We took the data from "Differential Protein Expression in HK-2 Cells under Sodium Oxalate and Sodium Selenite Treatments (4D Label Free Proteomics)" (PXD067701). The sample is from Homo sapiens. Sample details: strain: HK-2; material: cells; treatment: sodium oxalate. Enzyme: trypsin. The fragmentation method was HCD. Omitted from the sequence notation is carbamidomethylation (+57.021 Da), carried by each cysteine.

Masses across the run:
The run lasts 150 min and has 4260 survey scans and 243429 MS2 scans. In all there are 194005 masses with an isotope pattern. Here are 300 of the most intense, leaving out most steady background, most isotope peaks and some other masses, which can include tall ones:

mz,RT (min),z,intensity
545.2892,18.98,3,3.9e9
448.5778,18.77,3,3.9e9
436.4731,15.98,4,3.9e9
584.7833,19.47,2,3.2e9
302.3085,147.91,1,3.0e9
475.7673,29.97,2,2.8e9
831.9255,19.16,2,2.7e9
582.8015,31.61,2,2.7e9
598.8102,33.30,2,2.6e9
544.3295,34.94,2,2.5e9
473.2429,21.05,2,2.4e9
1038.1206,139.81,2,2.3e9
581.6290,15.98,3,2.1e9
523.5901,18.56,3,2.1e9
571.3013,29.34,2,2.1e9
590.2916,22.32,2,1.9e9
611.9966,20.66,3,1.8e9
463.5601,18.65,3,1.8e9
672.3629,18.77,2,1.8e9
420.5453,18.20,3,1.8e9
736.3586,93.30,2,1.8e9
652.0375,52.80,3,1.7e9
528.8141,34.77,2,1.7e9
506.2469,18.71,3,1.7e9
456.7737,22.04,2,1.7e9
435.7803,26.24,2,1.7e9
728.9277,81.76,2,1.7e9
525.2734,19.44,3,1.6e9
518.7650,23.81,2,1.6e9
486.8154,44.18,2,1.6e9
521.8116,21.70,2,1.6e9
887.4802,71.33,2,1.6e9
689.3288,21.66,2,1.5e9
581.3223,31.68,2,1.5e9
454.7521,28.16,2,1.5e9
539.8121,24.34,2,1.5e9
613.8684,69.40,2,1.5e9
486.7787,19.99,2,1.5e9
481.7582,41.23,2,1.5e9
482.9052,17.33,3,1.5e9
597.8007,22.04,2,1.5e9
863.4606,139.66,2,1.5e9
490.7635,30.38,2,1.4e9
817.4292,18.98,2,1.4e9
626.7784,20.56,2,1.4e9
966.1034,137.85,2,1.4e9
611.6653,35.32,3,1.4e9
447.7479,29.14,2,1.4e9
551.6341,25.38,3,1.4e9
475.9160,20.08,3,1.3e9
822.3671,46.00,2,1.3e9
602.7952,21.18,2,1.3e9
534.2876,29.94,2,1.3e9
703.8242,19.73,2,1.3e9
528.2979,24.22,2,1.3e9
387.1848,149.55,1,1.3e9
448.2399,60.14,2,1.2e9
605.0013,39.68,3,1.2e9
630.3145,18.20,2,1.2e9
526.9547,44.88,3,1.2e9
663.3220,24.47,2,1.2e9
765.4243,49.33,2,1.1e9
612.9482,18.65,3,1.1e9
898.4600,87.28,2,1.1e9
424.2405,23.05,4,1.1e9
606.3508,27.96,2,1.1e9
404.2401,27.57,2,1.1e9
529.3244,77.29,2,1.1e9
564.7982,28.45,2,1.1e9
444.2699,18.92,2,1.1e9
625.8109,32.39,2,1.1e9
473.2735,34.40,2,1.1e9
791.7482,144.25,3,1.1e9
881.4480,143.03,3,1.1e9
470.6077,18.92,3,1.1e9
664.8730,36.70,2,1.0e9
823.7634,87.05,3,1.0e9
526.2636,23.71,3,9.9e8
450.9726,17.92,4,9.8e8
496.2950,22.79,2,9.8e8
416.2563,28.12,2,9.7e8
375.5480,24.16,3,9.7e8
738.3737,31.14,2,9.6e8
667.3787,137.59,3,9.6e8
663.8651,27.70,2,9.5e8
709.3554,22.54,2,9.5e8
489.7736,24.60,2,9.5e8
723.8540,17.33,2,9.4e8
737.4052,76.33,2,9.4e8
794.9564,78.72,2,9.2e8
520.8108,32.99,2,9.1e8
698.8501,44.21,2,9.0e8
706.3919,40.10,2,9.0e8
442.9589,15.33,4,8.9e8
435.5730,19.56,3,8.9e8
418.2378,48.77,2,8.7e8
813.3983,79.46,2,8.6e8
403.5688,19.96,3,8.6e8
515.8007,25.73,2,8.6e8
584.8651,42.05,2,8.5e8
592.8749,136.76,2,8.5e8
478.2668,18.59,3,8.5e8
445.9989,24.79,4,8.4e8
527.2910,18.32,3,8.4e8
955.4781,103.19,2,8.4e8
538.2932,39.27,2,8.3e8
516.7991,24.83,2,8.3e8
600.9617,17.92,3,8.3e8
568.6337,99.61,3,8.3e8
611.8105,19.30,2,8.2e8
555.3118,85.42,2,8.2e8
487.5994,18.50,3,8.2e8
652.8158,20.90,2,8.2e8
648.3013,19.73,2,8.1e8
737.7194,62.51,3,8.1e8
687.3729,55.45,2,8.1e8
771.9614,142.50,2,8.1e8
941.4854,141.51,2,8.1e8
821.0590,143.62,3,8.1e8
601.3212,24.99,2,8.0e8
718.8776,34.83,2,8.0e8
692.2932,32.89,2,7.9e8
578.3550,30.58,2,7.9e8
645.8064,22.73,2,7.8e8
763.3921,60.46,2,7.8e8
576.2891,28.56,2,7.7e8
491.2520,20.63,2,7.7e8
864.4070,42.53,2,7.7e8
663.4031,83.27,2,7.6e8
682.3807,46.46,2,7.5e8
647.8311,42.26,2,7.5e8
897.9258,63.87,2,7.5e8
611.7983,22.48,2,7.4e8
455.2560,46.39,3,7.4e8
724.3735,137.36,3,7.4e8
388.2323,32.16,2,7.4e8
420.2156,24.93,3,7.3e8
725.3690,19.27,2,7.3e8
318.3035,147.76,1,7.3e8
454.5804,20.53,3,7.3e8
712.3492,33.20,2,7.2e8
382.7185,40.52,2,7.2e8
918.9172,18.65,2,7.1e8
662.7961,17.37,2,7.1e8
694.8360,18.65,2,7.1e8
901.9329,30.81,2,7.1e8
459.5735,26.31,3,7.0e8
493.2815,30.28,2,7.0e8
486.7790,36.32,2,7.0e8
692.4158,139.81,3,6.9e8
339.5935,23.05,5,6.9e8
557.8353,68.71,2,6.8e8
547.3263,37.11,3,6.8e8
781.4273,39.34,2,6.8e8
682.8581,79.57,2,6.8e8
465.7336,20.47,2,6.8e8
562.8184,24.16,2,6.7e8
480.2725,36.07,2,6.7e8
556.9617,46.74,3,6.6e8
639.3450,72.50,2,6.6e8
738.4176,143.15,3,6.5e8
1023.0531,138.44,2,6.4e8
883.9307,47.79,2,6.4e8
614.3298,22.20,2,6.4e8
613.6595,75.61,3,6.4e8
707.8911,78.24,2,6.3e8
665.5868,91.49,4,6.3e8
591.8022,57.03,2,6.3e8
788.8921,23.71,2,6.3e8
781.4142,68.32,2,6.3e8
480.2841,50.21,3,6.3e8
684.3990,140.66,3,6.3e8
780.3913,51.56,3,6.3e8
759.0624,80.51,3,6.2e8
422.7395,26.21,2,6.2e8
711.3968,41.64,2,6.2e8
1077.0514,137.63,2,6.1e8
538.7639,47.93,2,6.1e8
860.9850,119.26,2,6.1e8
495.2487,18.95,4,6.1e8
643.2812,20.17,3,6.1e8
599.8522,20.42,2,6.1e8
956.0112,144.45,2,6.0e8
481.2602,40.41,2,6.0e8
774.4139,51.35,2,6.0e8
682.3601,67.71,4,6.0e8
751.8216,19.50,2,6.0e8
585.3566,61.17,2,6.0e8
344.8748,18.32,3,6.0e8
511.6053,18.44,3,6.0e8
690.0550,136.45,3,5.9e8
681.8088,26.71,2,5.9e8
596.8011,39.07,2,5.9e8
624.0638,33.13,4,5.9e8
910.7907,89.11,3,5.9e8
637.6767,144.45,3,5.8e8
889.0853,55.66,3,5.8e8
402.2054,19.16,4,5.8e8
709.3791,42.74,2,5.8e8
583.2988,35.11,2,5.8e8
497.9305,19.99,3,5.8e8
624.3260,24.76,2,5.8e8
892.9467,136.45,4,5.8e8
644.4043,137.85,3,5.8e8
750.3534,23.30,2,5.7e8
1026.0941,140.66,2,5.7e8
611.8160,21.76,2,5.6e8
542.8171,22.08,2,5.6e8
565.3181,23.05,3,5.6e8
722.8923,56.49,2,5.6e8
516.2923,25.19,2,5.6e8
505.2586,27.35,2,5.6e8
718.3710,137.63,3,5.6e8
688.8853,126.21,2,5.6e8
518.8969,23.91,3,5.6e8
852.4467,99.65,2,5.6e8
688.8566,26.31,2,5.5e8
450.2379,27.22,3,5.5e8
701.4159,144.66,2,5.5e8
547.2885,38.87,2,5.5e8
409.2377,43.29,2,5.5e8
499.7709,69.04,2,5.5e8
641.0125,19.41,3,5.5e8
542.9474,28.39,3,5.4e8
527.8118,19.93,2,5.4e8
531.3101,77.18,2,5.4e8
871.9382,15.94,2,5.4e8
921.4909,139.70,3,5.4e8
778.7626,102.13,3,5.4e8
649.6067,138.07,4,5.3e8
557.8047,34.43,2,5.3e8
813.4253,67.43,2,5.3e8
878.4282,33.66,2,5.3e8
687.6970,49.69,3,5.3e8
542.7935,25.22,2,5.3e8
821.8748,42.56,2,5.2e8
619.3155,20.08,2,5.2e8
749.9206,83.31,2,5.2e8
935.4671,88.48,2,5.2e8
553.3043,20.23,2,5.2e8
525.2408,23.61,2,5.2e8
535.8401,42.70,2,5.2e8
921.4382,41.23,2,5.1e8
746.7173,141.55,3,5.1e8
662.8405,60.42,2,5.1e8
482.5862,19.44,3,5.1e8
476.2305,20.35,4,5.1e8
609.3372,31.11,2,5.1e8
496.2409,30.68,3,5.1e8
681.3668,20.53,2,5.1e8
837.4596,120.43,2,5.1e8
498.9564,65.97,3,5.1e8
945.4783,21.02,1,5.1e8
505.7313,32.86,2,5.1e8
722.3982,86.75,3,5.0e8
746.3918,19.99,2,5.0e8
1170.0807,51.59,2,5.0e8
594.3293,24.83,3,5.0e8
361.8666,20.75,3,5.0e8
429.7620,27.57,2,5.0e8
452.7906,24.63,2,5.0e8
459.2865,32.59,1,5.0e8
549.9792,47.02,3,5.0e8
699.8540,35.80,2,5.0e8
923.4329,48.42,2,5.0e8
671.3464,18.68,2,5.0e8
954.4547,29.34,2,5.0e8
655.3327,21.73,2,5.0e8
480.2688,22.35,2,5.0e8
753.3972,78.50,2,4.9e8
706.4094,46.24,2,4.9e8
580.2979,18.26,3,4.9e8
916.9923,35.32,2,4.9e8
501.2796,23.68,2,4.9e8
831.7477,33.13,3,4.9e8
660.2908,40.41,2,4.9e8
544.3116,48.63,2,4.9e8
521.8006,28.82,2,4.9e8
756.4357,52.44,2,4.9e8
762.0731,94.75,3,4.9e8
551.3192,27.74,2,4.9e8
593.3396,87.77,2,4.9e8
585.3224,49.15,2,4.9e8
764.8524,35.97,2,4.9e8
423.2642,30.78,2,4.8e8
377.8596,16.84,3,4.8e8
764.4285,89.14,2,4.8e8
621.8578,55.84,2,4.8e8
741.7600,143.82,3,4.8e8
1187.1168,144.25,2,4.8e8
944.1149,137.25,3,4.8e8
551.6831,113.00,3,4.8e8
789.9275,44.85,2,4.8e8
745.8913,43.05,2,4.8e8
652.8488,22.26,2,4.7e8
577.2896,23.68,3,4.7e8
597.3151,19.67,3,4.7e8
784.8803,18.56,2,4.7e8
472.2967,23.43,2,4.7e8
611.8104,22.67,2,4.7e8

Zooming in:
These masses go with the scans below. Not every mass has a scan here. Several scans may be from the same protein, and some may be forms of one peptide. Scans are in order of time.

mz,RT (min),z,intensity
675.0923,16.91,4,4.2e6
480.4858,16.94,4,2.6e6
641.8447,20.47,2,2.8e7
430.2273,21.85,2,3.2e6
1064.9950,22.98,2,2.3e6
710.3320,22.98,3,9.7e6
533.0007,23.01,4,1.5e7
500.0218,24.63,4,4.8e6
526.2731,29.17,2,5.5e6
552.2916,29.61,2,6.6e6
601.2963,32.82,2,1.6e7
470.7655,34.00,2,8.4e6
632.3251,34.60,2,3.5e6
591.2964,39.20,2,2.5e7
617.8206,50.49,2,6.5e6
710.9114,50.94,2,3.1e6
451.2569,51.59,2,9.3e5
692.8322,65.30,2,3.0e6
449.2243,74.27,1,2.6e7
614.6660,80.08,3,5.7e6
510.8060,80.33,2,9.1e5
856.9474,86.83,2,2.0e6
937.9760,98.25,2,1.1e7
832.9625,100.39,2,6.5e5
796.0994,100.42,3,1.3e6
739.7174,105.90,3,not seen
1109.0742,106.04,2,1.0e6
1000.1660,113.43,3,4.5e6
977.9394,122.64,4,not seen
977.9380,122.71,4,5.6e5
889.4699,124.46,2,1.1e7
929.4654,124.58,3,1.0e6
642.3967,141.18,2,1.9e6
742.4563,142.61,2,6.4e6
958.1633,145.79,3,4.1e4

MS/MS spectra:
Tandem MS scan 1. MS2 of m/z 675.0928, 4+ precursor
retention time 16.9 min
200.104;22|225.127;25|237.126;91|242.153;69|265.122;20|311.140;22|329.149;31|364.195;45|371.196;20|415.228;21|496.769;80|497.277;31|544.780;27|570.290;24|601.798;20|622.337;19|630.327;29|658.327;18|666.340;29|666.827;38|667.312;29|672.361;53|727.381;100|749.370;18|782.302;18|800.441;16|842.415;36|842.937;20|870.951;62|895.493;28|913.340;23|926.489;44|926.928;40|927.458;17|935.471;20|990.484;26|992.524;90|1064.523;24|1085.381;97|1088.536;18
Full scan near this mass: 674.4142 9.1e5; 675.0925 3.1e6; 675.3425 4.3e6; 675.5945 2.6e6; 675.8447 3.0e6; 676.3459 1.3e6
Fragment ions: 200.10 [int(AQ)], 225.13 [b2-NH3], 242.15 [b2], 311.14 [int(QEA-H2O)], 329.15 [int(QEA)], 364.20 [y8++], 371.20 [b3], 415.23 [y5], 496.77 [y11++], 570.29 [b5], 630.33 [y7], 666.34 [y20+++], 727.38 [y8], 842.42 [y17++], 870.95 [y18++], 990.48 [y20-NH3++], 992.52 [y11], 1064.52 [y21++]
Sequences that fit: {"LQEAQMQQGPEAHKEPPAPSQGPGGK": 0.90}

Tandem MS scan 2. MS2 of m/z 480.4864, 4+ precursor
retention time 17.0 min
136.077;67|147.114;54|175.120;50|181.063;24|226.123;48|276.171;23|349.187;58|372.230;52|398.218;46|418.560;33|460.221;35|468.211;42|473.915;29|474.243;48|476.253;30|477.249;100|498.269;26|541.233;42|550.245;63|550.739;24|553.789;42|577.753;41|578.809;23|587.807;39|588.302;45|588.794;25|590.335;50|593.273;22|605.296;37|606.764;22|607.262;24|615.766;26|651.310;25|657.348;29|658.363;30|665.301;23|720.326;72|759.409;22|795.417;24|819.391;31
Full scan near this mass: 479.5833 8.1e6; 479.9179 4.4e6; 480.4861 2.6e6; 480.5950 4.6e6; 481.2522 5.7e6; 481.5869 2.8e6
Fragment ions: 175.12 [y1], 349.19 [y3], 460.22 [y4-NH3], 477.25 [y4], 550.25 [b10++], 590.34 [y5], 606.76 [b11-H2O++], 607.26 [b11-H2O++ iso1], 615.77 [b11++], 665.30 [b12++]
Sequences that fit: {"GKDESQHTESMVLQSSR": 0.90}

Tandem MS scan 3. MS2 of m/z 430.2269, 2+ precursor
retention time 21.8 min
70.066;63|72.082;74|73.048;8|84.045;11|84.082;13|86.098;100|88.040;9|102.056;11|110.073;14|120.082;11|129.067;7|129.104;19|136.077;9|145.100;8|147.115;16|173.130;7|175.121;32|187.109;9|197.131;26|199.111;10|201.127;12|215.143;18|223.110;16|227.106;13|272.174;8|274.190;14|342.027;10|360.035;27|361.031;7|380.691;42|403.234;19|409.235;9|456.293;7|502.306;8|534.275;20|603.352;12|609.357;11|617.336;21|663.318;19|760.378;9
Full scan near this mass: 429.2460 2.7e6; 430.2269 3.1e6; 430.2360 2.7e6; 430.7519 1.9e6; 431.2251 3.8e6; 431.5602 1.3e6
Fragment ions: 70.07 [Imm-P], 72.08 [Imm-V], 84.05 [Imm-E-H2O], 86.10 [Imm-L/I], 88.04 [Imm-D], 102.06 [Imm-E], 175.12 [y1], 197.13 [b2], 199.11 [int(PE-CO)], 227.11 [int(PE)], 380.69 [y6++], 534.28 [y4], 663.32 [y5], 760.38 [y6]
Sequences that fit: {"VPEIMDR": 0.90}

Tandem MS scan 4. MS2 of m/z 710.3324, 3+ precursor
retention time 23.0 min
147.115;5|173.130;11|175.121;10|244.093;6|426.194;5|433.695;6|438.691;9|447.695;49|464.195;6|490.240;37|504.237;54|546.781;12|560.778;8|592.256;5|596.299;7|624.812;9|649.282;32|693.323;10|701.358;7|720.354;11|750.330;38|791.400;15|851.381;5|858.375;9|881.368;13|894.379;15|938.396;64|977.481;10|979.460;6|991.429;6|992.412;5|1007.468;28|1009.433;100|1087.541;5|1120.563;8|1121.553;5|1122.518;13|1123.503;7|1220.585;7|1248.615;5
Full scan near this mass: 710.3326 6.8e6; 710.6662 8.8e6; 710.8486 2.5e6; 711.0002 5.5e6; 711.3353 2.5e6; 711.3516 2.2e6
Fragment ions: 175.12 [y1], 438.69 [b8-H2O++], 447.70 [b8++], 464.20 [y3], 504.24 [b9++], 560.78 [b10++], 592.26 [y4], 596.30 [b11++], 624.81 [b12++], 649.28 [y5], 750.33 [y6], 881.37 [y7], 894.38 [b8], 938.40 [y8], 991.43 [y9-H2O], 992.41 [y9-NH3], 1007.47 [b9], 1009.43 [y9], 1120.56 [b10], 1122.52 [y10], 1248.62 [b12]
Sequences that fit: {"GVMMHHSNLIAGMTGQCER": 0.99}

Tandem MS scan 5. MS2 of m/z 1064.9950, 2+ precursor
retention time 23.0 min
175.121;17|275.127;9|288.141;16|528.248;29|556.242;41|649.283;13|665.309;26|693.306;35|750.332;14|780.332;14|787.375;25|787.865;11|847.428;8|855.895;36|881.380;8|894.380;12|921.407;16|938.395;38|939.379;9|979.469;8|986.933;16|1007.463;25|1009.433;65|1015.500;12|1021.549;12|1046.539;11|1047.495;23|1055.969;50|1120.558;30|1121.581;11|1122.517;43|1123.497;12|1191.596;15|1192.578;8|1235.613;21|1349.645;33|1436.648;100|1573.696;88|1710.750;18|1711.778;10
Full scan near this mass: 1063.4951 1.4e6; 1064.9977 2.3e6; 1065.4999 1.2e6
The same neutral mass as scan 4, in a different charge state and at about the same time. Shared peaks include that scan's b10, y1, y5, y6, y7, y8, y9 and y10.
Fragment ions: 175.12 [y1], 275.13 [int(HH)], 288.14 [b3], 528.25 [a5], 556.24 [b5], 649.28 [y5], 665.31 [a6], 693.31 [b6], 750.33 [y6], 780.33 [b7], 787.38 [y14++], 855.90 [y15++], 881.38 [y7], 894.38 [b8], 921.41 [y16++], 938.40 [y8], 979.47 [a9], 986.93 [y17++], 1007.46 [b9], 1009.43 [y9], 1055.97 [precursor-H2O++], 1120.56 [b10], 1122.52 [y10], 1191.60 [b11], 1235.61 [y11], 1349.65 [y12], 1436.65 [y13], 1573.70 [y14]
Sequences that fit: {"GVMMHHSNLIAGMTGQCER": 0.99}

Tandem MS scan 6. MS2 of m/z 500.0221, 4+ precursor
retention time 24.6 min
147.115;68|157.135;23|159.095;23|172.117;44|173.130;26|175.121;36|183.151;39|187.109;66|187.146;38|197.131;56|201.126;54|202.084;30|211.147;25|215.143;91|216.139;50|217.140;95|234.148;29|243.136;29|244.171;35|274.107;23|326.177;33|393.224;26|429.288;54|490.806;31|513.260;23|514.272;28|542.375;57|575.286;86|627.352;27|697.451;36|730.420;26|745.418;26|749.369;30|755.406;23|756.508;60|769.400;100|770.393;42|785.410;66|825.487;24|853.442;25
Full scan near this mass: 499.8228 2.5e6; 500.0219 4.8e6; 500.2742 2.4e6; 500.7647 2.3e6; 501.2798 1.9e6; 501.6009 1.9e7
Fragment ions: 147.12 [y1], 215.14 [y4-NH3++], 216.14 [y2-H2O], 217.14 [a2], 234.15 [y2], 274.11 [int(ADS)], 513.26 [y14+++], 769.40 [y14++], 825.49 [y7]
Sequences that fit: {"MISKPADSQDVHELVLSK": 0.60, "something unlisted": 0.40}

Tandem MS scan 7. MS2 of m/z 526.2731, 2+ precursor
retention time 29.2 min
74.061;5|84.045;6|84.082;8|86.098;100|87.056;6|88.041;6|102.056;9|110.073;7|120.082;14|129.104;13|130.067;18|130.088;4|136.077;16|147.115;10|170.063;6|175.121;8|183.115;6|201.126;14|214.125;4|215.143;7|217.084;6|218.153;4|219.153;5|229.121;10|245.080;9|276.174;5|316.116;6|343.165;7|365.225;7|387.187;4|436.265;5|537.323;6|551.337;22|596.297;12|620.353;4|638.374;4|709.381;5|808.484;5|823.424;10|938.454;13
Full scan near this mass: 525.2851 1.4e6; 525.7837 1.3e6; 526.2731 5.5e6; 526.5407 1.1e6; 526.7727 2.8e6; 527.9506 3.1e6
Fragment ions: 84.08 [Imm-K-NH3], 86.10 [Imm-L/I], 87.06 [Imm-N], 88.04 [Imm-D], 120.08 [Imm-F], 129.10 [y1-H2O], 130.09 [y1-NH3], 147.12 [y1], 201.13 [a2], 218.15 [y2], 229.12 [b2], 343.17 [b3], 365.23 [y3], 436.27 [y4], 596.30 [y5], 709.38 [y6], 823.42 [y7], 938.45 [y8]
Sequences that fit: {"IDNICAFAK": 0.99}

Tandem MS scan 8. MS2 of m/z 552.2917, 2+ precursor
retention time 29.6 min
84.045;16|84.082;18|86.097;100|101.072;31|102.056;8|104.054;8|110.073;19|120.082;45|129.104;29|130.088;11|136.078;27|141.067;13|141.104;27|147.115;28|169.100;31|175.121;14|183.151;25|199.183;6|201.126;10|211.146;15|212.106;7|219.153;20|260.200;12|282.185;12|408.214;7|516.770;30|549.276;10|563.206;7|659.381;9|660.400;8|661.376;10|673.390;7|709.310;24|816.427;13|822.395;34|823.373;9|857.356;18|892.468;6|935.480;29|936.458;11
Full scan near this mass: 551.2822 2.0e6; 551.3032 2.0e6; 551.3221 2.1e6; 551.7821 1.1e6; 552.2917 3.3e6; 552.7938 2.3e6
Fragment ions: 84.05 [Imm-E-H2O], 84.08 [Imm-K-NH3], 86.10 [Imm-L/I], 102.06 [Imm-E], 129.10 [y1-H2O], 130.09 [y1-NH3], 141.10 [a2], 147.12 [y1], 169.10 [b2], 183.15 [int(PL-CO)], 211.15 [int(PL)], 260.20 [y2], 282.19 [b3], 516.77 [y8++], 549.28 [y4], 563.21 [int(ICCE)], 709.31 [y5], 822.40 [y6], 935.48 [y7]
Sequences that fit: {"APLICCEIK": 0.99}

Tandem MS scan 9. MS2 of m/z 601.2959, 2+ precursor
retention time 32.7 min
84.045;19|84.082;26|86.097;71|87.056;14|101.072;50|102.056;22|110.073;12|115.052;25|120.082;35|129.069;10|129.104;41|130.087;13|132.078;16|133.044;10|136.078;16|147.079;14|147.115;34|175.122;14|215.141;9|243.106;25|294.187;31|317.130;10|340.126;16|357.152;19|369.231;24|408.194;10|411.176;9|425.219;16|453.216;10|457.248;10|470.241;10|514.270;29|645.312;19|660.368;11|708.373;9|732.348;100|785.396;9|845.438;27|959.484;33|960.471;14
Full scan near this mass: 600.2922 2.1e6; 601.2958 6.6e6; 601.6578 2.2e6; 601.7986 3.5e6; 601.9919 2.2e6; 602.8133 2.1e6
Fragment ions: 84.05 [Imm-Q-NH3], 84.08 [Imm-K-NH3], 86.10 [Imm-L/I], 87.06 [a2], 101.07 [Imm-Q], 115.05 [b2], 120.08 [Imm-F], 129.10 [y1-H2O], 130.09 [y1-NH3], 136.08 [Imm-Y], 147.12 [y1], 243.11 [b3], 294.19 [y2], 340.13 [b4-NH3], 357.15 [b4], 453.22 [b5-NH3], 457.25 [y3], 470.24 [b5], 514.27 [y4], 645.31 [y5], 732.35 [y6], 845.44 [y7], 959.48 [y8]
Sequences that fit: {"GGQNISMGYFK": 0.99}

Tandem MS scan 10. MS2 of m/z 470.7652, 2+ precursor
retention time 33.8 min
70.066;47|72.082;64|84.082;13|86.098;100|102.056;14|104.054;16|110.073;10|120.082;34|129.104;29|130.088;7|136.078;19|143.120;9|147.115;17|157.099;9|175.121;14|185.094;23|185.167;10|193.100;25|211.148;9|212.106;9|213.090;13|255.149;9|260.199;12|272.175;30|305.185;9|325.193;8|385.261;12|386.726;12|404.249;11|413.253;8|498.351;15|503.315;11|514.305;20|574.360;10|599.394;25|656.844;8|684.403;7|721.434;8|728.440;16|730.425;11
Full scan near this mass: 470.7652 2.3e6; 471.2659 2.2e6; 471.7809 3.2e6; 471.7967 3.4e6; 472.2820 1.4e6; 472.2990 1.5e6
Fragment ions: 70.07 [Imm-P], 86.10 [Imm-L/I], 102.06 [Imm-E], 175.12 [y1], 185.09 [a2], 211.15 [int(LP)], 213.09 [b2], 255.15 [y2-NH3], 272.18 [y2], 385.26 [y3], 404.25 [y7-H2O++], 413.25 [y7++], 498.35 [y4], 599.39 [y5], 728.44 [y6]
Sequences that fit: {"DPETLLPR": 0.99}

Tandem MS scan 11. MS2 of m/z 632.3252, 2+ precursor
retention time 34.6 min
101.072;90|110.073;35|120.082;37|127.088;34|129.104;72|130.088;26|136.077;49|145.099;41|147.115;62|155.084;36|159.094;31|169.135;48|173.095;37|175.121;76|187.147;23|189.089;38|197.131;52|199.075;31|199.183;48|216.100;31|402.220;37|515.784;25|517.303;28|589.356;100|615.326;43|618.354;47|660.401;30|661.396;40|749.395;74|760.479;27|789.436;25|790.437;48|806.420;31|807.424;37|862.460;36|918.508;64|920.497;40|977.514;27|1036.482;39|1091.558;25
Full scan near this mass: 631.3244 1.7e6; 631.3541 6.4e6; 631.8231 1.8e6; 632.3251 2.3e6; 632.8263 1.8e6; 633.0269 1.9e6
Fragment ions: 101.07 [Imm-Q], 129.10 [y1-H2O], 130.09 [y1-NH3], 145.10 [a2], 147.12 [y1], 155.08 [b2-H2O], 173.10 [b2], 517.30 [y4], 618.35 [y5], 749.40 [y6], 977.51 [y8], 1091.56 [y9]
Sequences that fit: {"ATNDLMTELQK": 0.99}

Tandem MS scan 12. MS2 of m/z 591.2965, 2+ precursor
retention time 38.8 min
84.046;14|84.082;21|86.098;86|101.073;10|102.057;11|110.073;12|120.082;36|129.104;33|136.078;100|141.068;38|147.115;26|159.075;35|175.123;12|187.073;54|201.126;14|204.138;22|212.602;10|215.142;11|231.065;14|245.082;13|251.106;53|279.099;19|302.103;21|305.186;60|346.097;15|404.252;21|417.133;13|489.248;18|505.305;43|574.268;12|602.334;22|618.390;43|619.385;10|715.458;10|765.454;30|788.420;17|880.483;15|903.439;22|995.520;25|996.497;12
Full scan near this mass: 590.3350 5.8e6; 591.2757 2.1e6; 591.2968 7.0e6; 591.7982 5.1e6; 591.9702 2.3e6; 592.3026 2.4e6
Fragment ions: 84.08 [Imm-K-NH3], 86.10 [Imm-L/I], 120.08 [Imm-F], 129.10 [y1-H2O], 147.12 [y1], 159.08 [a2], 187.07 [b2], 201.13 [int(TV)], 204.14 [y2], 215.14 [int(LT)], 231.07 [int(DD)], 302.10 [b3], 305.19 [y3], 404.25 [y4], 417.13 [b4], 489.25 [y9-H2O++], 505.31 [y5], 618.39 [y6], 765.45 [y7], 880.48 [y8], 995.52 [y9]
Sequences that fit: {"ADDDFLTVTGK": 0.99}

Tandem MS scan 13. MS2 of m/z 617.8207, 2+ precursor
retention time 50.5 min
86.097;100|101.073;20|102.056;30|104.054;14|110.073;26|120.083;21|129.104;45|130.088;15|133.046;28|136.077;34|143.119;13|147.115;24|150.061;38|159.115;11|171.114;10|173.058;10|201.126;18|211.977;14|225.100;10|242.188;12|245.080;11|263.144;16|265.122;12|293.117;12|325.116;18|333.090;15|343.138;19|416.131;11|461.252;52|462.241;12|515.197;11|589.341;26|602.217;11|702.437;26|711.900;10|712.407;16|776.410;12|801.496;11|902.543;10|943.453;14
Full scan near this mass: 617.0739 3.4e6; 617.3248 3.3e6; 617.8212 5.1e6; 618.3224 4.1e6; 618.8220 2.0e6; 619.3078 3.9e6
Fragment ions: 86.10 [Imm-L/I], 104.05 [Imm-M], 150.06 [y1], 173.06 [b2], 263.14 [y2], 333.09 [b3], 416.13 [b4-H2O], 461.25 [y4], 515.20 [b5-H2O], 589.34 [y5], 702.44 [y6], 801.50 [y7], 902.54 [y8]
Sequences that fit: {"GDCTVLKPTLM": 0.99}

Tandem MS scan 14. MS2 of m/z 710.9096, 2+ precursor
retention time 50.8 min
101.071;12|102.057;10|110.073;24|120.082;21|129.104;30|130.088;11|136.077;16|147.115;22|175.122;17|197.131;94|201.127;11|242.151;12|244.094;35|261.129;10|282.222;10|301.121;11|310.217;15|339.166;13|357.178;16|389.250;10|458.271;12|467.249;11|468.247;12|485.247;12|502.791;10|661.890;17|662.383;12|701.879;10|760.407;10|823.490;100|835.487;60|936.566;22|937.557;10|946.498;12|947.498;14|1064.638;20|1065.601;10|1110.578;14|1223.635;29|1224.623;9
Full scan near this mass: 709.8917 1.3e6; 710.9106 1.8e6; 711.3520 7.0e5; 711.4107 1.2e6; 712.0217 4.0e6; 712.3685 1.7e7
Fragment ions: 101.07 [Imm-Q], 102.06 [a1], 110.07 [Imm-H], 175.12 [y1], 244.09 [b2], 339.17 [b3-H2O], 357.18 [b3], 467.25 [b8++], 485.25 [b4], 823.49 [y7], 936.57 [y8], 1064.64 [y9]
Sequences that fit: {"ENIQLPHTLLSR": 0.99}

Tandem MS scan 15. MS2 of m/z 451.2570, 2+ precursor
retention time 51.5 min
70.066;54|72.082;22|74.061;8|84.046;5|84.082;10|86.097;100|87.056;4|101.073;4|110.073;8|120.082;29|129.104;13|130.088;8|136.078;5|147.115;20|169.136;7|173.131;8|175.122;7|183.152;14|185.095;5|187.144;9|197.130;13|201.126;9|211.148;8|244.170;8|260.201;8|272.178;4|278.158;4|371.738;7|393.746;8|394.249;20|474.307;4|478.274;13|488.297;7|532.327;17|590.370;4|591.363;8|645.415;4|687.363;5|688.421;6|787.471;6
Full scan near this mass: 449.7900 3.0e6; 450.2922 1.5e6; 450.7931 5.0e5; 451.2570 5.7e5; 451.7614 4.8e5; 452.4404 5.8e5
Fragment ions: 70.07 [Imm-P], 74.06 [Imm-T], 84.08 [Imm-K-NH3], 86.10 [Imm-L/I], 129.10 [y1-H2O], 130.09 [y1-NH3], 147.12 [y1], 187.14 [a2], 197.13 [b2-H2O], 244.17 [y2], 687.36 [y5]
Sequences that fit: {"ITWWAPK": 0.40, "something unlisted": 0.60}

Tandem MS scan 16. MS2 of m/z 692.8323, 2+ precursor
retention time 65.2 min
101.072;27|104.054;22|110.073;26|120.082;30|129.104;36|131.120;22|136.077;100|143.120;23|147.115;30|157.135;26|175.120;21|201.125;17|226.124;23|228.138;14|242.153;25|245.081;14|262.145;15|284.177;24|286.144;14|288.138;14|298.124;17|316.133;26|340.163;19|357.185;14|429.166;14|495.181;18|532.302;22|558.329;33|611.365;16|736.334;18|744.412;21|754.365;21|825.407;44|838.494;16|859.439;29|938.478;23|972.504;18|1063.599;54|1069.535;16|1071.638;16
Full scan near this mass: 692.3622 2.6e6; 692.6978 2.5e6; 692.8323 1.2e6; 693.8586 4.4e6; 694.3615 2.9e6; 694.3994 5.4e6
Fragment ions: 101.07 [Imm-Q], 104.05 [Imm-M], 120.08 [Imm-F], 129.10 [y1-H2O], 147.12 [y1], 288.14 [a2], 298.12 [b2-H2O], 316.13 [b2], 429.17 [b3-H2O], 754.37 [y6], 825.41 [y7], 938.48 [y8], 1069.54 [y9]
Sequences that fit: {"EWMIAAQTCFK": 0.99}

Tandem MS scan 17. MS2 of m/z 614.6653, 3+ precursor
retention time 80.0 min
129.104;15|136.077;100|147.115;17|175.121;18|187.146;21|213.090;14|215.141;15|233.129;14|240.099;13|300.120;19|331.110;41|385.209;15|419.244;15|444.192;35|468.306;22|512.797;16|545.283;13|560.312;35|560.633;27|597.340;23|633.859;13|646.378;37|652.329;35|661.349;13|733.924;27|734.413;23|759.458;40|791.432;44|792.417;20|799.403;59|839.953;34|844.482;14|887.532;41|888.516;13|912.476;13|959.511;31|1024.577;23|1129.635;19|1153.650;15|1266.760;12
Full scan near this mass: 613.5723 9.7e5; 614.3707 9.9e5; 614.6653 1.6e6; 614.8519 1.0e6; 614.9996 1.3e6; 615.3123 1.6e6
Fragment ions: 136.08 [Imm-Y], 233.13 [a2], 300.12 [int(PDS)], 419.24 [y3], 512.80 [y8++], 560.31 [y14+++], 633.86 [y10++], 646.38 [y5], 733.92 [y12++], 759.46 [y6], 791.43 [y13++], 839.95 [y14++], 887.53 [y7], 1024.58 [y8]
Sequences that fit: {"YPDSILEHQIQVRPF": 0.99}

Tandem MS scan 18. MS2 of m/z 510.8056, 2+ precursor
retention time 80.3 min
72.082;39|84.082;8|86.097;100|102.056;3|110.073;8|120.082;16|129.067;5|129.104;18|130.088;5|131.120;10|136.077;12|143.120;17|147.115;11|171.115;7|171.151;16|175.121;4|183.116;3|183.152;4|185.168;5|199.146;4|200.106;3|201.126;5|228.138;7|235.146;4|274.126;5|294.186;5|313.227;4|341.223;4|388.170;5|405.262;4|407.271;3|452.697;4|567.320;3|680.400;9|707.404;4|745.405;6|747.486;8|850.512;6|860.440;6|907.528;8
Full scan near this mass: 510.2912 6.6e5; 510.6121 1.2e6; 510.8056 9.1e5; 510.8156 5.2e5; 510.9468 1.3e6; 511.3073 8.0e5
Fragment ions: 84.08 [Imm-K-NH3], 86.10 [Imm-L/I], 120.08 [Imm-F], 129.10 [y1-H2O], 130.09 [y1-NH3], 147.12 [y1], 274.13 [b2], 294.19 [y2], 341.22 [int(NLL)], 388.17 [b3], 407.27 [y3], 747.49 [y6], 907.53 [y7]
Sequences that fit: {"LCNLLLFK": 0.80, "something unlisted": 0.20}

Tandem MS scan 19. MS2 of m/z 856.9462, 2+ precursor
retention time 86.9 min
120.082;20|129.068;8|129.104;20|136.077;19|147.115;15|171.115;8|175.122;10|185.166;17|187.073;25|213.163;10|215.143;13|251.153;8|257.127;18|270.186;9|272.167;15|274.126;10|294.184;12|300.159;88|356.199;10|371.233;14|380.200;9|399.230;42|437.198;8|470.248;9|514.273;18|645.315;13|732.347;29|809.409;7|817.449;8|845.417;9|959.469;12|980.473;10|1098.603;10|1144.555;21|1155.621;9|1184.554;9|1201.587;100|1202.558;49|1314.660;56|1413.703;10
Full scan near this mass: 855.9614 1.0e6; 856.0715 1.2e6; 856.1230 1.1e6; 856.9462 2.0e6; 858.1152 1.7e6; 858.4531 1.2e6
Against scan 9, this peptide measures about 511.30 Da heavier. Shared peaks include that scan's y1, y2, y4, y5, y6 and y8.
Fragment ions: 120.08 [Imm-F], 129.10 [y1-H2O], 136.08 [Imm-Y], 147.12 [y1], 171.12 [int(IG)], 185.17 [int(IV-CO)], 187.07 [b2], 213.16 [int(IV)], 270.19 [int(VIG)], 272.17 [a3], 294.18 [y2], 300.16 [b3], 356.20 [int(QNI)], 371.23 [a4], 399.23 [b4], 514.27 [y4], 645.32 [y5], 732.35 [y6], 845.42 [y7], 959.47 [y8], 1144.56 [y10], 1184.55 [y11-NH3], 1201.59 [y11], 1314.66 [y12]
Sequences that fit: {"GEIVIGGQNISMGYFK": 0.99}

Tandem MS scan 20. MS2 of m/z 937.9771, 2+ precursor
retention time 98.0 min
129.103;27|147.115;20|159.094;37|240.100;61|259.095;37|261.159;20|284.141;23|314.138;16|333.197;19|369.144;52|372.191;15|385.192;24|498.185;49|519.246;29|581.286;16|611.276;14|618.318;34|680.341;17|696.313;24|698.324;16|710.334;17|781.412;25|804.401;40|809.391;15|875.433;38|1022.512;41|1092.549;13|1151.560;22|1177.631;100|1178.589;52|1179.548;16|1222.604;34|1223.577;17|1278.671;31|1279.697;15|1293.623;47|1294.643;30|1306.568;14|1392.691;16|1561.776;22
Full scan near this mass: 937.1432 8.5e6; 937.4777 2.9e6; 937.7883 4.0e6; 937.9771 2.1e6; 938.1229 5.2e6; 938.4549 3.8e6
Fragment ions: 129.10 [y1-H2O], 147.12 [y1], 159.09 [Imm-W], 314.14 [b3], 385.19 [int(PWT)], 698.32 [b6], 781.41 [y14++], 1177.63 [y11], 1278.67 [y12], 1294.64 [b12], 1561.78 [y14]
Sequences that fit: {"SPEPWTPETGLVTDAFK": 0.50, "something unlisted": 0.50}

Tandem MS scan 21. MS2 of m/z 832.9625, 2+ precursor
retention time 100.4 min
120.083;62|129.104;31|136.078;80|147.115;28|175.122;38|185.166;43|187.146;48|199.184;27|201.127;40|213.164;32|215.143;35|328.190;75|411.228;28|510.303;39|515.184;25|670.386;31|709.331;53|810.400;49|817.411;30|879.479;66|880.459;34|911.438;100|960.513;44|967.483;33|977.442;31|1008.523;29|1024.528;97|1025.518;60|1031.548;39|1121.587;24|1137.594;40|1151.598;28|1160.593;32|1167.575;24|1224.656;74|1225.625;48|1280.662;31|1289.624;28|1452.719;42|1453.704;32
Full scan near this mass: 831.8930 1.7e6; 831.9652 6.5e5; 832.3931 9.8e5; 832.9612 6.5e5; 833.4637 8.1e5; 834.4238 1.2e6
Fragment ions: 175.12 [y1], 185.17 [a2], 213.16 [b2], 328.19 [b3], 510.30 [b5-H2O], 709.33 [y7], 810.40 [y8], 911.44 [y9], 1024.53 [y10], 1137.59 [y11], 1224.66 [y12], 1452.72 [y14]
Sequences that fit: {"IVDISILTTGMSATSR": 0.90}

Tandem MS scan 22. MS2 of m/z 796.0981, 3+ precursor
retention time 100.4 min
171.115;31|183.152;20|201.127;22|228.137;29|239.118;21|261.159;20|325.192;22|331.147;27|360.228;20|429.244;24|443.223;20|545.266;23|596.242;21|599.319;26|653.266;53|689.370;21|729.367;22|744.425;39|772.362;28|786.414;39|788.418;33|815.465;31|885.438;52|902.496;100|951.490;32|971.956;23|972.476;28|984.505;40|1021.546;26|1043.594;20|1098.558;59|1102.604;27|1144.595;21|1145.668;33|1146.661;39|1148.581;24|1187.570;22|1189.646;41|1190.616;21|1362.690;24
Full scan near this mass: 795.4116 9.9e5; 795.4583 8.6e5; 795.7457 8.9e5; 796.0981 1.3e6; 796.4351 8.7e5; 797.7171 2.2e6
Fragment ions: 201.13 [y2-NH3], 239.12 [b2], 360.23 [y4], 443.22 [b7++], 599.32 [b10++], 744.43 [y8], 772.36 [b6], 786.41 [b14++], 815.47 [y9], 885.44 [b7], 902.50 [y10], 984.51 [b8], 1098.56 [b9], 1102.60 [y12], 1189.65 [y13]
Sequences that fit: {"THCPIYLVNVSSISAGDVIAAAK": 0.90}

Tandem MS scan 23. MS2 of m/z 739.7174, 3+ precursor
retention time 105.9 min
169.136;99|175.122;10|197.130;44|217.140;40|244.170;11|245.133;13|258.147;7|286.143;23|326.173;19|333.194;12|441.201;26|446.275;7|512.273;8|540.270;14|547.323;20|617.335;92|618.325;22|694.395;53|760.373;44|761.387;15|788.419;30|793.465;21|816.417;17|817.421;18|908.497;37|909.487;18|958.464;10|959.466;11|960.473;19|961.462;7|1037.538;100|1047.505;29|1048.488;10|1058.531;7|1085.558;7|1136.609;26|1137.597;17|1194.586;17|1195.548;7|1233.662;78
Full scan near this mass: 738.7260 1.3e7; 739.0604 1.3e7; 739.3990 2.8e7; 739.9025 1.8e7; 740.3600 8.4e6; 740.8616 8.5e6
Fragment ions: 175.12 [y1], 760.37 [y6], 1085.56 [b10]
Sequences that fit: {"GDCTVLKPTLMAAVPEIMDR": 0.60, "something unlisted": 0.40}

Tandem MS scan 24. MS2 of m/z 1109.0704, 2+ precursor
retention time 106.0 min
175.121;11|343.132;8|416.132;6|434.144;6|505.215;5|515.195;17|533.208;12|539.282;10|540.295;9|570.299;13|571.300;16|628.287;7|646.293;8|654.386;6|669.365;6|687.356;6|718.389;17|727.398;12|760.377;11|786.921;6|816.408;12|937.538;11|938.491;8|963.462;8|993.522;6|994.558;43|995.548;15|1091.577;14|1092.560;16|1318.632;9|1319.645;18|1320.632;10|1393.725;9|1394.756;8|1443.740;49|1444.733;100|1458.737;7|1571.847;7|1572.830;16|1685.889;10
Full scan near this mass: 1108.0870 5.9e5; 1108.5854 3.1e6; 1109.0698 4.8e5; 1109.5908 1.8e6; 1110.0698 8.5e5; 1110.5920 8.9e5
Fragment ions: 175.12 [y1], 416.13 [b4-H2O], 434.14 [b4], 505.22 [a5], 515.20 [b5-H2O], 533.21 [b5], 628.29 [b6-H2O], 646.29 [b6], 760.38 [y6], 1443.74 [y13], 1571.85 [y14]
Sequences that fit: {"GDCTVLKPTLMAAVPEIMDR": 0.90}

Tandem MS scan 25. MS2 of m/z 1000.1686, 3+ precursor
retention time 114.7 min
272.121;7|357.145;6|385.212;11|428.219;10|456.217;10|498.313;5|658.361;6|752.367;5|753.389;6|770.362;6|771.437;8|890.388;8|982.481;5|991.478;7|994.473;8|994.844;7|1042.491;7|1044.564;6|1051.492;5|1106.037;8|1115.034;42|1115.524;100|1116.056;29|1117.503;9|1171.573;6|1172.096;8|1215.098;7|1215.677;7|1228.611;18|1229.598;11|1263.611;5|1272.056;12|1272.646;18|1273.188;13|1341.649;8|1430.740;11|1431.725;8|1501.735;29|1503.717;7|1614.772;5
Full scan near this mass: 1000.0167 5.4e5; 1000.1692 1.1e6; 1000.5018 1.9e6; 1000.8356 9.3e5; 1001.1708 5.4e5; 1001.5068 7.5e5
Fragment ions: no ion series assigned
Sequences that fit: none found

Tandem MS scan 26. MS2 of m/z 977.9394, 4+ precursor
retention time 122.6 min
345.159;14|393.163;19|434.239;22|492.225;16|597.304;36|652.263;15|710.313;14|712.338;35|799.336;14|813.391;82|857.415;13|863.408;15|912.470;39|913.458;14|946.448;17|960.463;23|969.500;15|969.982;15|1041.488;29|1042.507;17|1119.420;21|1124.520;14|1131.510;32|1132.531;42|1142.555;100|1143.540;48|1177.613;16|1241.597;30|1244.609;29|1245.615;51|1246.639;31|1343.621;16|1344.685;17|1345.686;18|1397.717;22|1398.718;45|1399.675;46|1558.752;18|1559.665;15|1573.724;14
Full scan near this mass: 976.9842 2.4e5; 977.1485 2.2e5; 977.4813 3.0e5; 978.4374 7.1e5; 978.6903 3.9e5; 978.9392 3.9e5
Fragment ions: 345.16 [int(MNV)], 393.16 [b3], 434.24 [y4], 492.23 [b4], 597.30 [y5], 652.26 [b5], 712.34 [y6], 799.34 [b6], 813.39 [y7], 1041.49 [y9], 1124.52 [y10-H2O], 1142.56 [y10], 1241.60 [y11], 1399.68 [y13]
Sequences that fit: {"FMNVCFCCPIGQGYGLTESCGAGTVTEVTDYTTGR": 0.90}

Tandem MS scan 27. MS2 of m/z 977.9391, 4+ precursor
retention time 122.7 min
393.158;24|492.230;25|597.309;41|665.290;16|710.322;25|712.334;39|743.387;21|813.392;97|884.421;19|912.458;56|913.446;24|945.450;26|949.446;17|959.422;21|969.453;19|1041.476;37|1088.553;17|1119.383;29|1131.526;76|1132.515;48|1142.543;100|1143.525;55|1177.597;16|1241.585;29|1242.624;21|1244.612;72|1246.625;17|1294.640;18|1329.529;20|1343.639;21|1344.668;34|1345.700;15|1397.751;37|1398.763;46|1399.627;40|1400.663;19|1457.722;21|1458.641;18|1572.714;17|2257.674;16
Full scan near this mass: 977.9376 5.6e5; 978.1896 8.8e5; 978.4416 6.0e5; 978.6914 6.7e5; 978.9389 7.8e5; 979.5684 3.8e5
Same precursor as scan 26 and at about the same time. The peaks in common include that scan's b3, b4, y5, y6, y9, y10 and y11.
Fragment ions: 393.16 [b3], 492.23 [b4], 597.31 [y5], 712.33 [y6], 912.46 [y8], 1041.48 [y9], 1119.38 [b8], 1142.54 [y10], 1241.59 [y11], 1329.53 [b10]
Sequences that fit: {"FMNVCFCCPIGQGYGLTESCGAGTVTEVTDYTTGR": 0.90}

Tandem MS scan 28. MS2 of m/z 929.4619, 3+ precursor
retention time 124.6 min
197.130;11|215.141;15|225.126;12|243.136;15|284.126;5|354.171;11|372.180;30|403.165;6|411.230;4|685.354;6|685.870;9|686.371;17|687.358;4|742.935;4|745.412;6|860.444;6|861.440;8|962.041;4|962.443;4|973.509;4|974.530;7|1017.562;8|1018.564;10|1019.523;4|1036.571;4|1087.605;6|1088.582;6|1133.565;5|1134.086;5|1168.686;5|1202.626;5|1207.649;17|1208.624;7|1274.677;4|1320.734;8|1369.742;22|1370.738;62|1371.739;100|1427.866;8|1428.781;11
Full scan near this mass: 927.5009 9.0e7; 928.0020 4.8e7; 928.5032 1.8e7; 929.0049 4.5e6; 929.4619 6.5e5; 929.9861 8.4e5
Fragment ions: 403.17 [b3-H2O], 1133.57 [y19++]
Sequences that fit: {"EYQVETIVDTLCTNMLSDKEQLR as its M+1 isotope": 0.35, "EYQVETIVDTLCTN[Deamidated]MLSDKEQLR": 0.05, "something unlisted": 0.60}

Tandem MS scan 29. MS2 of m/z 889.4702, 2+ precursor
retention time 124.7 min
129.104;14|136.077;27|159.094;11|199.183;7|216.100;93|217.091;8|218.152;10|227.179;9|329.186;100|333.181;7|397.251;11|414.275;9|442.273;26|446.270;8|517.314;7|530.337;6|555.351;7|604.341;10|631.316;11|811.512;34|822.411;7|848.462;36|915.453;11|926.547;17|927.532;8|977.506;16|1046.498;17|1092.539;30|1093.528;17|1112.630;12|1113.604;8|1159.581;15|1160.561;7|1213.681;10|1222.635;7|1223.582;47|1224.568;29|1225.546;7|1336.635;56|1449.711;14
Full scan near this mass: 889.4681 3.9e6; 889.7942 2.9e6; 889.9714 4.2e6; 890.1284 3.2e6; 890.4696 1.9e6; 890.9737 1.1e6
Fragment ions: no ion series assigned
Sequences that fit: unassigned

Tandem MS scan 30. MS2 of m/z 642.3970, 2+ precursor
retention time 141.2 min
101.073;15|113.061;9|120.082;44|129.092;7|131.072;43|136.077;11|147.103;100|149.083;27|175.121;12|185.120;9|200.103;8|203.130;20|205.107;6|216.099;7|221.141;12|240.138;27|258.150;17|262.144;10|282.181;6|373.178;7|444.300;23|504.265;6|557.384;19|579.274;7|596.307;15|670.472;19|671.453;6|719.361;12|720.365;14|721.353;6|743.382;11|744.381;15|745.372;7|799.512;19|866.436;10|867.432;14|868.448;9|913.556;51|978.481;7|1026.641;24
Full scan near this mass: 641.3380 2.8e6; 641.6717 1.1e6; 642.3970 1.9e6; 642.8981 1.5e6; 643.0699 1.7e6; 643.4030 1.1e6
Fragment ions: 175.12 [y1], 240.14 [b3-H2O], 258.15 [b3], 444.30 [y4], 557.38 [y5], 596.31 [b6-H2O], 670.47 [y6], 799.51 [y7], 913.56 [y8], 1026.64 [y9]
Sequences that fit: {"GSILNELIGLVR": 0.99}

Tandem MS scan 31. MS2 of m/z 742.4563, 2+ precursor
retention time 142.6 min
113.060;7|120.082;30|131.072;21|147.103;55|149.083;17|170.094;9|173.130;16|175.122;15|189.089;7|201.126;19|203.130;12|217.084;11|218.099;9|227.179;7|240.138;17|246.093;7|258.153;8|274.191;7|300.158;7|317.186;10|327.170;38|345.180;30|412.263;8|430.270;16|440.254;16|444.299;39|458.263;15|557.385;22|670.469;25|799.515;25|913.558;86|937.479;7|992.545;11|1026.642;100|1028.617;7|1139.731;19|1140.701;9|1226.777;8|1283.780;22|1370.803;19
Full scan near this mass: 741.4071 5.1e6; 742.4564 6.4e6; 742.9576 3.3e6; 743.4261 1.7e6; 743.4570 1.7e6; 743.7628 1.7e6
Against scan 30, this peptide measures about 200.12 Da heavier. Recurring here: scan 30's y1, y4, y5, y6, y7, y8 and y9. Moved by the same mass: scan 30's b3 to 458.26 (b5 here).
Fragment ions: 173.13 [a2], 175.12 [y1], 201.13 [b2], 227.18 [int(IL)], 240.14 [b3-H2O], 258.15 [b3], 274.19 [y2], 317.19 [a4], 327.17 [b4-H2O], 345.18 [b4], 430.27 [a5], 440.25 [b5-H2O], 444.30 [y4], 458.26 [b5], 557.39 [y5], 670.47 [y6], 799.52 [y7], 913.56 [y8], 1026.64 [y9], 1139.73 [y10], 1226.78 [y11], 1283.78 [y12], 1370.80 [y13]
Sequences that fit: {"ISGSILNELIGLVR": 0.99}

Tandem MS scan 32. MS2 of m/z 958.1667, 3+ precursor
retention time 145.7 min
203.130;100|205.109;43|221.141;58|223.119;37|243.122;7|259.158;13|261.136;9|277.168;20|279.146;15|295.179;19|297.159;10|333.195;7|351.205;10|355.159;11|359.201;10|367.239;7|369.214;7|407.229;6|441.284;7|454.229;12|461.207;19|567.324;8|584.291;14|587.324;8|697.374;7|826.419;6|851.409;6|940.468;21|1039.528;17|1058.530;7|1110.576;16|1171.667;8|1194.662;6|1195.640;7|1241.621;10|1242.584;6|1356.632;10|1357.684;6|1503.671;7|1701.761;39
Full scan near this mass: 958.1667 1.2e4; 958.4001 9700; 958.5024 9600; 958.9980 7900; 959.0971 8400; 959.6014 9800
Fragment ions: 461.21 [int(PTFD)], 567.32 [int(PQEVI)], 584.29 [y4], 587.32 [b5-H2O], 697.37 [y5], 826.42 [y6], 851.41 [y14++], 940.47 [y7], 1039.53 [y8], 1110.58 [y9], 1171.67 [b10], 1241.62 [y10], 1356.63 [y11], 1503.67 [y12], 1701.76 [y14]
Sequences that fit: {"QLISYPQEVIPTFDMAVNEIFFDR": 0.90}

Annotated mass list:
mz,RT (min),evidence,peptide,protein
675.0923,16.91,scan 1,LQEAQMQQGPEAHKEPPAPSQGPGGK,GLE1
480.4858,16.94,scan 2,GKDESQHTESMVLQSSR,GLE1
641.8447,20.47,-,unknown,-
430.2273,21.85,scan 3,VPEIMDR,ACSL4 (or a close relative)
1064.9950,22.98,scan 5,GVMMHHSNLIAGMTGQCER,ACSL4
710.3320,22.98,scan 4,GVMMHHSNLIAGMTGQCER,ACSL4
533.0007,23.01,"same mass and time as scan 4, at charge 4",GVMMHHSNLIAGMTGQCER,ACSL4
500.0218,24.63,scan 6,MISKPADSQDVHELVLSK (uncertain),"SMCHD1, if the peptide is right"
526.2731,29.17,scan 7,IDNICAFAK,ACSL4
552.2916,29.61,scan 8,APLICCEIK,ACSL4
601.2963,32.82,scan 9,GGQNISMGYFK,ACSL4
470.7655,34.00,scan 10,DPETLLPR,CAND1
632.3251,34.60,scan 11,ATNDLMTELQK,CAND1
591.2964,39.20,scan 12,ADDDFLTVTGK,MCM4
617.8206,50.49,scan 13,GDCTVLKPTLM,ACSL4
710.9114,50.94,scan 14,ENIQLPHTLLSR,MCM4
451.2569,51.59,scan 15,ITWWAPK (only a guess),"DPYSL5, if the peptide is right"
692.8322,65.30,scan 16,EWMIAAQTCFK,ACSL4
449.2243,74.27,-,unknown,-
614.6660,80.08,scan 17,YPDSILEHQIQVRPF,MCM4
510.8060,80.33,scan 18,LCNLLLFK (uncertain),"ACSL4, if the peptide is right"
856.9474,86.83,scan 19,GEIVIGGQNISMGYFK,ACSL4
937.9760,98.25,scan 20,SPEPWTPETGLVTDAFK (uncertain),"ACSL4 (or a close relative), if the peptide is right"
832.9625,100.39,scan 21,IVDISILTTGMSATSR,MCM4
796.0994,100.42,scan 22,THCPIYLVNVSSISAGDVIAAAK,DPYSL5
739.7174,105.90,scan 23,GDCTVLKPTLMAAVPEIMDR (uncertain),"ACSL4, if the peptide is right"
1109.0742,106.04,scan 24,GDCTVLKPTLMAAVPEIMDR,ACSL4
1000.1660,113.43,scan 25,unknown,-
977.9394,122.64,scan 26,FMNVCFCCPIGQGYGLTESCGAGTVTEVTDYTTGR,ACSL4
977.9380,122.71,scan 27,FMNVCFCCPIGQGYGLTESCGAGTVTEVTDYTTGR,ACSL4
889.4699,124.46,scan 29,unknown,-
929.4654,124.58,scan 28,EYQVETIVDTLCTNMLSDKEQLR as its M+1 isotope (only a guess),"CAND1, if the peptide is right"
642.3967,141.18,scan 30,GSILNELIGLVR,CAND1
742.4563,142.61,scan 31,ISGSILNELIGLVR,CAND1
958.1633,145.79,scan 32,QLISYPQEVIPTFDMAVNEIFFDR,MCM4

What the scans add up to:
- Scans 1 and 2: 2 peptides of mRNA export factor GLE1 (GLE1, Q53GS7). These scans cover residues 108-124 and 348-373 of its 698 residues.
- Scans 3, 4, 5, 7, 8, 9, 13, 16, 19, 24, 26 and 27: 10 peptides of Long-chain-fatty-acid--CoA ligase 4 (ACSL4, O60488). These scans cover residues 162-172, 287-305, 361-380, 453-487, 490-498, 517-532 and 598-606 of its 711 residues. 1 of the peptides could also come from a close relative. Scans 18, 20 and 23 may belong here too.
- Scans 10, 11, 30 and 31: 4 peptides of Cullin-associated NEDD8-dissociated protein 1 (CAND1, Q86VP6). These scans cover residues 26-36, 730-743 and 962-969 of its 1230 residues. Scan 28 may belong here too.
- Scans 12, 14, 17, 21 and 32: 5 peptides of DNA replication licensing factor MCM4 (MCM4, P33991). These scans cover residues 225-263, 632-643, 780-795 and 848-858 of its 863 residues.